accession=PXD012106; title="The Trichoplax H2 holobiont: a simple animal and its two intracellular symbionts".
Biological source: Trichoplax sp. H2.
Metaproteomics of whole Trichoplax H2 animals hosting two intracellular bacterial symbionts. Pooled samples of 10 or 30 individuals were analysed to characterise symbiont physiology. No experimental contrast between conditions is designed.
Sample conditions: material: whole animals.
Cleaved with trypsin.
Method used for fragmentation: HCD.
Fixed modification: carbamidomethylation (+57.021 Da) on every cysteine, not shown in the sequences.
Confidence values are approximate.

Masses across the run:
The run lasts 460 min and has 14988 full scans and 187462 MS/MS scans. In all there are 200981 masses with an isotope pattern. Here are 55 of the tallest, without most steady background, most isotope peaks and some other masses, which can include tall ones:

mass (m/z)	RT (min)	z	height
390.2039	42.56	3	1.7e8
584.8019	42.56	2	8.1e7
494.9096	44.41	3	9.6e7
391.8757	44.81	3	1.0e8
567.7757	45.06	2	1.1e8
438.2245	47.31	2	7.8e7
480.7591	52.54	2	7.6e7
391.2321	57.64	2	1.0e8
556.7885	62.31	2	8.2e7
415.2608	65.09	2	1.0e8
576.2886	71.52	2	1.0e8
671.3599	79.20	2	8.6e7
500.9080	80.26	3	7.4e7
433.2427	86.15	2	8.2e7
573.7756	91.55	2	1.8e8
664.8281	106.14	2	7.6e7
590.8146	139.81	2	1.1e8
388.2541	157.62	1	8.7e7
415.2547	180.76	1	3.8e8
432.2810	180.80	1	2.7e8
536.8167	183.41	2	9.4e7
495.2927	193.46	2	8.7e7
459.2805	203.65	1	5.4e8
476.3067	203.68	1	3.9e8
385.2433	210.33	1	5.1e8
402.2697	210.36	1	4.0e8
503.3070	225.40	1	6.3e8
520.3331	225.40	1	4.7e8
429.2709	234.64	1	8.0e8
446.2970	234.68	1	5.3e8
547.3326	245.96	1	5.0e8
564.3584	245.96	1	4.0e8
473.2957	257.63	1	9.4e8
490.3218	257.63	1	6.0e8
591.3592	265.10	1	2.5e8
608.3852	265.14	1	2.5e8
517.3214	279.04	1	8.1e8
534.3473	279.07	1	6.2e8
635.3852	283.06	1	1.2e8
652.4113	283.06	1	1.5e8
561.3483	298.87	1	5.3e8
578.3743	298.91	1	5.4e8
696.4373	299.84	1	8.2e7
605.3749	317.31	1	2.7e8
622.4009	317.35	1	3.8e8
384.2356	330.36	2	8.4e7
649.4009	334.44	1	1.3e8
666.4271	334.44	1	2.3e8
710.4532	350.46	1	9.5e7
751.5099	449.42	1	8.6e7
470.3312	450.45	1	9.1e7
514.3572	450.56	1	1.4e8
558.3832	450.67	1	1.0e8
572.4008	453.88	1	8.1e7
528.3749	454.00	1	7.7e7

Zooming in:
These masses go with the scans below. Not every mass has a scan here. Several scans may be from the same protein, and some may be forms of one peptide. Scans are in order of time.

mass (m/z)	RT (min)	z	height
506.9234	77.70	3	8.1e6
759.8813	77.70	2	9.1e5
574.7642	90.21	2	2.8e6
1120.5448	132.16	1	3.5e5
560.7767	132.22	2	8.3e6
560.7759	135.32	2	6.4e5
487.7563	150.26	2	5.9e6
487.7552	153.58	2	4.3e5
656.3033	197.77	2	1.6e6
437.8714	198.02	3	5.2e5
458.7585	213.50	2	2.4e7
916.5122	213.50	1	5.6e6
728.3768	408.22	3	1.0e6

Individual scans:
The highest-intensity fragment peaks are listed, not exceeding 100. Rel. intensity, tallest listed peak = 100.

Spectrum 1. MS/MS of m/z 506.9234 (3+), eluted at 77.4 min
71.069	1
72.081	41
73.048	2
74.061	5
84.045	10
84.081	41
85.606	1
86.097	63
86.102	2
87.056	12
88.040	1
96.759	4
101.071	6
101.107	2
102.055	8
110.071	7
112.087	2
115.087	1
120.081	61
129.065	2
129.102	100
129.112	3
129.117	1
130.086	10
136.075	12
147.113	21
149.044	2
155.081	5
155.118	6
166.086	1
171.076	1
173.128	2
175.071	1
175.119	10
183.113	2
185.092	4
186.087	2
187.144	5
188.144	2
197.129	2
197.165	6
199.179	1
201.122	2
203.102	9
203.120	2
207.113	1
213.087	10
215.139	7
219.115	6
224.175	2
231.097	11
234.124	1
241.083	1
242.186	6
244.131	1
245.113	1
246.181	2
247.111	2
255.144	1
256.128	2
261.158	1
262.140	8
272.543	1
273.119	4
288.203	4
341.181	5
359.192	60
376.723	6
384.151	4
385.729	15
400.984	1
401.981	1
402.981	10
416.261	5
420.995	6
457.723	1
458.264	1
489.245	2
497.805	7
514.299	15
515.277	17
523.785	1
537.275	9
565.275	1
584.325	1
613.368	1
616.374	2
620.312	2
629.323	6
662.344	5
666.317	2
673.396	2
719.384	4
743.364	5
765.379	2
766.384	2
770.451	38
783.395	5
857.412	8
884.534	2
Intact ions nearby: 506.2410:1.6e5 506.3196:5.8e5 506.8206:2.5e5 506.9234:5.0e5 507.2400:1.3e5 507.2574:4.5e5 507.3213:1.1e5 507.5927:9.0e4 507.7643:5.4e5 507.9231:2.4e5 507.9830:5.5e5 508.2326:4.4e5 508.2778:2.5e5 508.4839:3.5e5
Peptide candidates:
1. LTREENNFGVPDK (0.99)
From: Small ribosomal subunit protein RACK1 (TRIADDRAFT_37621, B3RW27, Trichoplax adhaerens)
Annotated peaks:
72.081	imm V
74.061	y1++
84.045	imm E-H2O
84.081	imm K-NH3
86.097	imm L/I
87.056	imm N
88.040	imm D
101.107	imm K
102.055	imm E
112.087	imm R-NH3
120.081	imm F
129.102	y1-H2O+
129.112	imm R
130.086	y1-NH3+
147.113	y1+
185.092	internal PD-CO
187.144	a2+
197.129	b2-H2O+
213.087	internal PD
215.139	b2+
244.131	y2-H2O+
245.113	y2-NH3+
262.140	y2+
341.181	y3-H2O+
359.192	y3+
458.264	y4+
515.277	y5+
620.312	b11-H2O++
629.323	b5+
662.344	y6+
743.364	b6+
857.412	b7+

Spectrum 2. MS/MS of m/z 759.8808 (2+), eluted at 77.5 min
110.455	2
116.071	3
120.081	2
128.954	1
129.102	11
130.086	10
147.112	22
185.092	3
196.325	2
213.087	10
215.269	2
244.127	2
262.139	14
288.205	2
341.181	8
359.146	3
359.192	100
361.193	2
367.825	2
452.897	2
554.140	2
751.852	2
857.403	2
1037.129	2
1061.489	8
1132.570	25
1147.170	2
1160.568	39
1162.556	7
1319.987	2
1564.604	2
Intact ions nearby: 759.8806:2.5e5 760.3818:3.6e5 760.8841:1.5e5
Same neutral mass as scan 1, at another charge and at about the same time. Shared peaks include scan 1's b7+, y1+, y2+ and y3+.
Peptide candidates:
1. LTREENNFGVPDK (0.90)
From: Small ribosomal subunit protein RACK1 (TRIADDRAFT_37621, B3RW27, Trichoplax adhaerens)
Annotated peaks:
120.081	imm F
129.102	y1-H2O+
130.086	y1-NH3+
147.112	y1+
185.092	internal PD-CO
213.087	internal PD
244.127	y2-H2O+
262.139	y2+
341.181	y3-H2O+
359.192	y3+
857.403	b7+
1061.489	b9+
1132.570	a10+
1160.568	b10+

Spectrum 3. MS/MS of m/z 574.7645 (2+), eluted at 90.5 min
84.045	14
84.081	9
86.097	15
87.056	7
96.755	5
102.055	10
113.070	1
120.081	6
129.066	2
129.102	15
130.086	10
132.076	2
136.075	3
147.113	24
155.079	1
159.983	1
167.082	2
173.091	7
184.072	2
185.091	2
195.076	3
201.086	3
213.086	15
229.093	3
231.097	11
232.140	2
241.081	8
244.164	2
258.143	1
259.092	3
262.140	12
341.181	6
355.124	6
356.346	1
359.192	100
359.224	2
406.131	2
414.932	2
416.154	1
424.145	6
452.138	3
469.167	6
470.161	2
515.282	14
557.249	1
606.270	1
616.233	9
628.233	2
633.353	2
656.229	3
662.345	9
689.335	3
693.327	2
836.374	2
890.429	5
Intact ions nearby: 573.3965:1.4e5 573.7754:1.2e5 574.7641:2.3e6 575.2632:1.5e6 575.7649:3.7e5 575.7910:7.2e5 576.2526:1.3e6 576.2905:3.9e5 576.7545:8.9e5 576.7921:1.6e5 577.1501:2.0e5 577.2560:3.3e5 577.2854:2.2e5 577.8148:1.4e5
Compared with scan 2, the neutral mass is about 370.23 Da lighter. Recurring here: scan 2's y1+, y2+ and y3+.
Peptide candidates:
1. EENNFGVPDK (0.99)
From: Small ribosomal subunit protein RACK1 (TRIADDRAFT_37621, B3RW27, Trichoplax adhaerens)
Annotated peaks:
84.045	imm E-H2O
84.081	imm K-NH3
87.056	imm N
102.055	a1+
120.081	imm F
129.102	y1-H2O+
130.086	y1-NH3+
147.113	y1+
185.091	internal PD-CO
213.086	internal PD
229.093	internal NN
231.097	a2+
241.081	b2-H2O+
258.143	y5++
259.092	b2+
262.140	y2+
341.181	y3-H2O+
355.124	b3-H2O+
359.192	y3+
469.167	b4-H2O+
515.282	y5+
616.233	b5-H2O+
662.345	y6+
890.429	y8+

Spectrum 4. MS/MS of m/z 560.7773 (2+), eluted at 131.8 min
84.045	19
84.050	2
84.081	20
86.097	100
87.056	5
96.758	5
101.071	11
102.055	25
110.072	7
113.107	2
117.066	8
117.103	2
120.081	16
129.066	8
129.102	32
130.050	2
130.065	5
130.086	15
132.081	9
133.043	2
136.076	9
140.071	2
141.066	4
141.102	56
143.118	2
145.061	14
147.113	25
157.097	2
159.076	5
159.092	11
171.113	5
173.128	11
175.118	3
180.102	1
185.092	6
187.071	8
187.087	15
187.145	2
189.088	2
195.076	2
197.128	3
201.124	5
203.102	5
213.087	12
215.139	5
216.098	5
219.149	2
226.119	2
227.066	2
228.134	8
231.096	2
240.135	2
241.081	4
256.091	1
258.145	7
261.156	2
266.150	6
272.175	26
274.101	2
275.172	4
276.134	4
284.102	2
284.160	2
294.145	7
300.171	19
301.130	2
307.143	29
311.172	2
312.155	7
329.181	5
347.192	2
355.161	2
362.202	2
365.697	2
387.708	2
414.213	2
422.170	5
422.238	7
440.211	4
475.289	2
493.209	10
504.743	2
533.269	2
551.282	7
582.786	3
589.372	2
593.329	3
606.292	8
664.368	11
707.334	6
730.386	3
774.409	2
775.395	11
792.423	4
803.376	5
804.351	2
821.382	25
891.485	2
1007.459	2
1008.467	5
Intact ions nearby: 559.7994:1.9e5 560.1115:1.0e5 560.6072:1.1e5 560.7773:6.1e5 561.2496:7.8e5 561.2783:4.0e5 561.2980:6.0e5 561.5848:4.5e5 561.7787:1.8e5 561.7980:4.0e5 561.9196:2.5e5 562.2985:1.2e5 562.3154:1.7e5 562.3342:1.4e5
Peptide candidates:
1. LWNTLADCK (0.99)
From: Small ribosomal subunit protein RACK1 (TRIADDRAFT_37621, B3RW27, Trichoplax adhaerens)
Annotated peaks:
84.081	imm K-NH3
86.097	imm L/I
87.056	imm N
129.102	y1-H2O+
130.086	y1-NH3+
133.043	imm C(cam)
147.113	y1+
159.092	imm W
272.175	a2+
300.171	b2+
307.143	y2+
311.172	internal NTL-H2O
329.181	internal NTL
414.213	b3+
422.170	y3+
493.209	y4+
606.292	y5+
707.334	y6+
803.376	y7-H2O+
804.351	y7-NH3+
821.382	y7+
1007.459	y8+
Further peaks fit a co-eluting peptide: ETVQIEFQK (2+, m/z 561.30): b2+ 231.096, y2+ 275.172, y3+ 422.238, y4+ 551.282, y5+ 664.368, y6+ 792.423

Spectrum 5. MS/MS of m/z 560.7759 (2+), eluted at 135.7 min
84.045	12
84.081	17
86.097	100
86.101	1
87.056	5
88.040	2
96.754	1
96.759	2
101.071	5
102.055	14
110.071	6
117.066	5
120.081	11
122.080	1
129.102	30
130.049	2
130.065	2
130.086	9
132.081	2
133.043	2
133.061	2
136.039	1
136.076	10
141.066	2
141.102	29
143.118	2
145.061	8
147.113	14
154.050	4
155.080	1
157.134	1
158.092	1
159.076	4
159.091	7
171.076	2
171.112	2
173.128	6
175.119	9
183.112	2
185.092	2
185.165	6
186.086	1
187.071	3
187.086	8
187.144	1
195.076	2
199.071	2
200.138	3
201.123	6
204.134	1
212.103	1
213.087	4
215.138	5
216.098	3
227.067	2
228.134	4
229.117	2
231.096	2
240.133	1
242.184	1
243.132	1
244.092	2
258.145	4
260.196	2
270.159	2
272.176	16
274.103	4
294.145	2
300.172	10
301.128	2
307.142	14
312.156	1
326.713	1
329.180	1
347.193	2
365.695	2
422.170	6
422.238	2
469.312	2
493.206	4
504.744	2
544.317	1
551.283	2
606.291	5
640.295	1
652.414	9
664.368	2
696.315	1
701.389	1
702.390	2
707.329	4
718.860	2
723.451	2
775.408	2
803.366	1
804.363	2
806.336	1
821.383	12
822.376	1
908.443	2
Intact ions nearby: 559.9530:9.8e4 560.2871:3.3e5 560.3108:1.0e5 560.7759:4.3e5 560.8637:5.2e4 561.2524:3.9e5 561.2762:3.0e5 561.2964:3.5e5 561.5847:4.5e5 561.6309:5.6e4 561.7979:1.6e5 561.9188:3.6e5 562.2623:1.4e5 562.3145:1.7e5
Same precursor as scan 4, but 4 min later. Recurring here: that scan's b2+, y1+, y2+, y3+, y4+, y5+, y6+ and y7+.
Peptide candidates:
1. LWNTLADCK (0.99)
From: Small ribosomal subunit protein RACK1 (TRIADDRAFT_37621, B3RW27, Trichoplax adhaerens)
Annotated peaks:
84.081	imm K-NH3
86.097	imm L/I
87.056	imm N
88.040	imm D
129.102	y1-H2O+
130.086	y1-NH3+
133.043	imm C(cam)
147.113	y1+
159.091	imm W
272.176	a2+
300.172	b2+
307.142	y2+
329.180	internal NTL
422.170	y3+
493.206	y4+
606.291	y5+
707.329	y6+
803.366	y7-H2O+
804.363	y7-NH3+
821.383	y7+

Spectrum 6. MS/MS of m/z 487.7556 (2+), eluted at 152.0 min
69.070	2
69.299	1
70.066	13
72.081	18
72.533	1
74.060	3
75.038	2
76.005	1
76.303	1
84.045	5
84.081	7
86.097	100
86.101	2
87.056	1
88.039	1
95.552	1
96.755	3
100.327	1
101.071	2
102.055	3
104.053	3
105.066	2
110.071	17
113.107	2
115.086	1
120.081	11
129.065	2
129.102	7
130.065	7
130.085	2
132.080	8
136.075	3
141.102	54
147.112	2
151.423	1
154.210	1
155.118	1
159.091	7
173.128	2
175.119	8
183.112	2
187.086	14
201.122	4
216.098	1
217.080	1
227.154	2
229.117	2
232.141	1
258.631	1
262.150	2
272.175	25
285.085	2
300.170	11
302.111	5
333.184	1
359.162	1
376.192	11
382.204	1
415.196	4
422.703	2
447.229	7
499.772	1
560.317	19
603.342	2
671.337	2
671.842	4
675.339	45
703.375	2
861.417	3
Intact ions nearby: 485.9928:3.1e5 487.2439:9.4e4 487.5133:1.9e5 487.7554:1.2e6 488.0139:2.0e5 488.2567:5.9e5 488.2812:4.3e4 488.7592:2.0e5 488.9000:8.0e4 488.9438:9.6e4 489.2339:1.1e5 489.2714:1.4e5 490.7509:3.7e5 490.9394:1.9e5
Peptide candidates:
1. LWDLNTGR (0.99)
From: Small ribosomal subunit protein RACK1 (TRIADDRAFT_37621, B3RW27, Trichoplax adhaerens)
Annotated peaks:
74.060	imm T
86.097	imm L/I
87.056	imm N
88.039	imm D
159.091	imm W
175.119	y1+
201.122	internal DL-CO
216.098	internal NT
229.117	internal DL
232.141	y2+
272.175	a2+
300.170	b2+
302.111	internal WD
333.184	y3+
415.196	b3+
422.703	y7-NH3++
447.229	y4+
560.317	y5+
675.339	y6+
861.417	y7+

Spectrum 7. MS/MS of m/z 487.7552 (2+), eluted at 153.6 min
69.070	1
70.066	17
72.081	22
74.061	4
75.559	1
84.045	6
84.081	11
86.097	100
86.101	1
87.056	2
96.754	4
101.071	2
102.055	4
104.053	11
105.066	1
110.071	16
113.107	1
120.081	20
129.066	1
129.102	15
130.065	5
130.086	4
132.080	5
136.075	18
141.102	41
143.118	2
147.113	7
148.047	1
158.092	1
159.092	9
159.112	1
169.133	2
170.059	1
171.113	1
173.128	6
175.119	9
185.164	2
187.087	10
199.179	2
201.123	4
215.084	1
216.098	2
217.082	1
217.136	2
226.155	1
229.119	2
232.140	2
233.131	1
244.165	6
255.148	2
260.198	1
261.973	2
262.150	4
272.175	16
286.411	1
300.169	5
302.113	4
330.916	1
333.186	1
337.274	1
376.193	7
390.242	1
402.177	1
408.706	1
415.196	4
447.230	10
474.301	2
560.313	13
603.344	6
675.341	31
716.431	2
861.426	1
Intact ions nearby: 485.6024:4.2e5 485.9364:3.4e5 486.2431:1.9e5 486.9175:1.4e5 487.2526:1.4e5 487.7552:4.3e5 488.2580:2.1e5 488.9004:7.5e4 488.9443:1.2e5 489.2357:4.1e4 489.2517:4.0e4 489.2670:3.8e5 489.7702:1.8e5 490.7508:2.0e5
The same precursor as scan 6, but 2 min later. Recurring here: scan 6's b3+, y1+, y2+, y3+, y4+, y5+, y6+ and y7+.
Peptide candidates:
1. LWDLNTGR (0.99)
From: Small ribosomal subunit protein RACK1 (TRIADDRAFT_37621, B3RW27, Trichoplax adhaerens)
Annotated peaks:
74.061	imm T
86.097	imm L/I
87.056	imm N
158.092	y1-NH3+
159.092	imm W
175.119	y1+
232.140	y2+
272.175	a2+
300.169	b2+
333.186	y3+
415.196	b3+
447.230	y4+
560.313	y5+
675.341	y6+
861.426	y7+

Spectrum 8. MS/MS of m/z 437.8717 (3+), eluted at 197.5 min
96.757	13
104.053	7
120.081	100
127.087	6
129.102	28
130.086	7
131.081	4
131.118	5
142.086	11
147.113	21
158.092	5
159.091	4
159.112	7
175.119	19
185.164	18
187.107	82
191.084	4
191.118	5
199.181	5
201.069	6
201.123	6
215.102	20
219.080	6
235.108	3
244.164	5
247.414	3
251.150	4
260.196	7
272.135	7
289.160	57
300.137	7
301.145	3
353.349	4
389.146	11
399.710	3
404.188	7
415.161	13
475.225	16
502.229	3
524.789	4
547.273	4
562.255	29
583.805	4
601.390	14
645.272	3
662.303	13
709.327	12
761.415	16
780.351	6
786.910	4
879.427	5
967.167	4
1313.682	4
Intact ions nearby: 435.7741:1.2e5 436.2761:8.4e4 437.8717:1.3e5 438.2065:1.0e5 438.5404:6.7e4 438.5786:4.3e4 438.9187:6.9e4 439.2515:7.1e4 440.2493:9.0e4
Peptide candidates:
1. DVMSVAFSADNR (0.99)
From: Small ribosomal subunit protein RACK1 (TRIADDRAFT_37621, B3RW27, Trichoplax adhaerens)
Annotated peaks:
104.053	imm M
120.081	imm F
158.092	y1-NH3+
175.119	y1+
187.107	a2+
191.084	internal MS-CO
201.069	internal MS-H2O
215.102	b2+
219.080	internal MS
235.108	internal FS
272.135	y2-NH3+
289.160	y2+
404.188	y3+
415.161	b4-H2O+
475.225	y4+
562.255	y5+
709.327	y6+
780.351	y7+
879.427	y8+

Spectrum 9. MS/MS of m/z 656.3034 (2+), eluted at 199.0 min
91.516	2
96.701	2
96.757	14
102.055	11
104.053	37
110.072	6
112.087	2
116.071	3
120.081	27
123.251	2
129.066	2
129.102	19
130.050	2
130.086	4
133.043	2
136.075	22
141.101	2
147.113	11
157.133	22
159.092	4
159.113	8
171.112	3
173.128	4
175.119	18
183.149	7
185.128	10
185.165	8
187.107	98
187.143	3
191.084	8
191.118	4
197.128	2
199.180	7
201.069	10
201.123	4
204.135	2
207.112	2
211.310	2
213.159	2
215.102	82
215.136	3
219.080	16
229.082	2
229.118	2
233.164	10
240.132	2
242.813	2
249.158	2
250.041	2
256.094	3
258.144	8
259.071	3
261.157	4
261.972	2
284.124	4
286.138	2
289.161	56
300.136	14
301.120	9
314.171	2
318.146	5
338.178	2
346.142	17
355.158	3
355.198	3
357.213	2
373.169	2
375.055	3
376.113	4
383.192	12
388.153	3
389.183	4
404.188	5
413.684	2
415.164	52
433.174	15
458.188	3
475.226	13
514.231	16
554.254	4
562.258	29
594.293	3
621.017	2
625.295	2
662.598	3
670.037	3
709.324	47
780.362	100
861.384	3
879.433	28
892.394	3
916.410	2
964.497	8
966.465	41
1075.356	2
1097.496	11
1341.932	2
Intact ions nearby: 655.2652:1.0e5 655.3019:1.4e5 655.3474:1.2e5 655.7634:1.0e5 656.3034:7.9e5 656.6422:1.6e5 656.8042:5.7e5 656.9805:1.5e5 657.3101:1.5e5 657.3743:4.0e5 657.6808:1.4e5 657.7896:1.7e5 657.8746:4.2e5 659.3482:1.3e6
Same neutral mass as scan 8, at another charge. Shared peaks include scan 8's y1+, y2+, y3+, y4+, y5+, y6+, y7+ and y8+.
Peptide candidates:
1. DVMSVAFSADNR (0.99)
From: Small ribosomal subunit protein RACK1 (TRIADDRAFT_37621, B3RW27, Trichoplax adhaerens)
Annotated peaks:
104.053	imm M
112.087	imm R-NH3
120.081	imm F
171.112	internal VA
175.119	y1+
187.107	a2+
191.084	internal MS-CO
201.069	internal MS-H2O
215.102	b2+
219.080	internal MS
240.132	internal SVA-H2O
258.144	internal SVA
289.161	y2+
318.146	a3+
346.142	b3+
389.183	internal MSVA
404.188	y3+
415.164	b4-H2O+
433.174	b4+
475.226	y4+
514.231	b5-H2O+
562.258	y5+
709.324	y6+
780.362	y7+
879.433	y8+
966.465	y9+
1097.496	y10+

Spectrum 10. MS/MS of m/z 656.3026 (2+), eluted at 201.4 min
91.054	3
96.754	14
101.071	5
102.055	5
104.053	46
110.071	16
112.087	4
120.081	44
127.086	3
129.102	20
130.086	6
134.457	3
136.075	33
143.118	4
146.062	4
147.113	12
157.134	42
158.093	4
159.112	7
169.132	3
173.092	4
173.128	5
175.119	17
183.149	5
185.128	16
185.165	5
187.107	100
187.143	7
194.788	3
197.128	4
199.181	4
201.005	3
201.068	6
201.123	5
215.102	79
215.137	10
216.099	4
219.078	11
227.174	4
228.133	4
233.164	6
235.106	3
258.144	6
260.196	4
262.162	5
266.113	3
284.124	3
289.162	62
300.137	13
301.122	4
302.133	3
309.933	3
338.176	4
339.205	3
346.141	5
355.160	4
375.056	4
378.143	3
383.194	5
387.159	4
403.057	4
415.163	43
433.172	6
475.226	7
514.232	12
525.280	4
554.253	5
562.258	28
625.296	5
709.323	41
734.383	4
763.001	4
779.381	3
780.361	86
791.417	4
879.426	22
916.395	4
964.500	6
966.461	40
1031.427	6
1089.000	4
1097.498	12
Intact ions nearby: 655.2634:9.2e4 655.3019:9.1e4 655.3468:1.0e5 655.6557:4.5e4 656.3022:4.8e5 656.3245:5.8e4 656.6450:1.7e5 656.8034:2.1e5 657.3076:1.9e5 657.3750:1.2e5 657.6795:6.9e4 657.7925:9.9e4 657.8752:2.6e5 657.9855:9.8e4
The same precursor as scan 9, but 2 min later. The peaks in common include scan 9's y2+, y4+, y5+, y6+, y7+, y8+, y9+ and y10+.
Peptide candidates:
1. DVMSVAFSADNR (0.99)
From: Small ribosomal subunit protein RACK1 (TRIADDRAFT_37621, B3RW27, Trichoplax adhaerens)
Annotated peaks:
104.053	imm M
112.087	imm R-NH3
120.081	imm F
158.093	y1-NH3+
175.119	y1+
187.107	a2+
201.068	internal MS-H2O
215.102	b2+
219.078	internal MS
235.106	internal FS
258.144	internal SVA
289.162	y2+
346.141	b3+
355.160	y6++
387.159	y3-NH3+
415.163	b4-H2O+
433.172	b4+
475.226	y4+
514.232	b5-H2O+
562.258	y5+
709.323	y6+
780.361	y7+
879.426	y8+
966.461	y9+
1097.498	y10+

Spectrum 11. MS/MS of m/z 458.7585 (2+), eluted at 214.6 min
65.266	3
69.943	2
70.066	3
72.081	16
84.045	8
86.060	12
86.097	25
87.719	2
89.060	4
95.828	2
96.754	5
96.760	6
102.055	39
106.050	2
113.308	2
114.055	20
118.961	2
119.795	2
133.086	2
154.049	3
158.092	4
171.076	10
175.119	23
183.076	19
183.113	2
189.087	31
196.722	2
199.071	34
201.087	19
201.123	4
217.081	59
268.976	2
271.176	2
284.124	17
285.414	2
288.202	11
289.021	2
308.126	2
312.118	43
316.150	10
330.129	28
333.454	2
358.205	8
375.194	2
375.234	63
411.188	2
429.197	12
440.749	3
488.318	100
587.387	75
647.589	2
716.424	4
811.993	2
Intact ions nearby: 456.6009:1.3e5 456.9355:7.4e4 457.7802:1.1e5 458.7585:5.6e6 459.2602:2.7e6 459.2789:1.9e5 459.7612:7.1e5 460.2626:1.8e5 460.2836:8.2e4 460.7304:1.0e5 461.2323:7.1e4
Peptide candidates:
1. [+42.0106]-ASEVISLR (0.99)
From: Small ribosomal subunit protein RACK1 (TRIADDRAFT_37621, B3RW27, Trichoplax adhaerens)
Annotated peaks:
72.081	imm V
84.045	imm E-H2O
86.060	a1+
86.097	imm L/I
102.055	imm E
114.055	b1+
158.092	y1-NH3+
175.119	y1+
183.076	b2-H2O+
183.113	internal IS-H2O
189.087	internal SE-CO
199.071	internal SE-H2O
201.087	b2+
201.123	internal IS
217.081	internal SE
271.176	y2-NH3+
288.202	y2+
312.118	b3-H2O+
316.150	internal SEV
330.129	b3+
358.205	y3-NH3+
375.234	y3+
411.188	b4-H2O+
429.197	b4+
488.318	y4+
587.387	y5+
716.424	y6+

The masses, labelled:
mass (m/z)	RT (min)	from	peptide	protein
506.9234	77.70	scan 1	LTREENNFGVPDK	Small ribosomal subunit protein RACK1 (B3RW27)
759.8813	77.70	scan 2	LTREENNFGVPDK	Small ribosomal subunit protein RACK1 (B3RW27)
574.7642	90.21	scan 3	EENNFGVPDK	Small ribosomal subunit protein RACK1 (B3RW27)
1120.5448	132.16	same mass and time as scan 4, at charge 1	LWNTLADCK	Small ribosomal subunit protein RACK1 (B3RW27)
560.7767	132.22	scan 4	LWNTLADCK	Small ribosomal subunit protein RACK1 (B3RW27)
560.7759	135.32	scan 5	LWNTLADCK	Small ribosomal subunit protein RACK1 (B3RW27)
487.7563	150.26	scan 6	LWDLNTGR	Small ribosomal subunit protein RACK1 (B3RW27)
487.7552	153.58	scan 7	LWDLNTGR	Small ribosomal subunit protein RACK1 (B3RW27)
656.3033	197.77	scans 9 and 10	DVMSVAFSADNR	Small ribosomal subunit protein RACK1 (B3RW27)
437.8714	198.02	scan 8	DVMSVAFSADNR	Small ribosomal subunit protein RACK1 (B3RW27)
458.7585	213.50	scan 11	[+42.0106]-ASEVISLR	Small ribosomal subunit protein RACK1 (B3RW27)
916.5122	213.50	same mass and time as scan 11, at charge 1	[+42.0106]-ASEVISLR	Small ribosomal subunit protein RACK1 (B3RW27)
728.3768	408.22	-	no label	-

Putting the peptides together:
- Scans 1, 2, 3, 4, 5, 6, 7, 8, 9, 10 and 11: 6 peptides of Small ribosomal subunit protein RACK1 (TRIADDRAFT_37621, B3RW27, Trichoplax adhaerens). These scans cover residues 2-9, 46-58, 90-97, 108-119 and 132-140 of its 322 residues.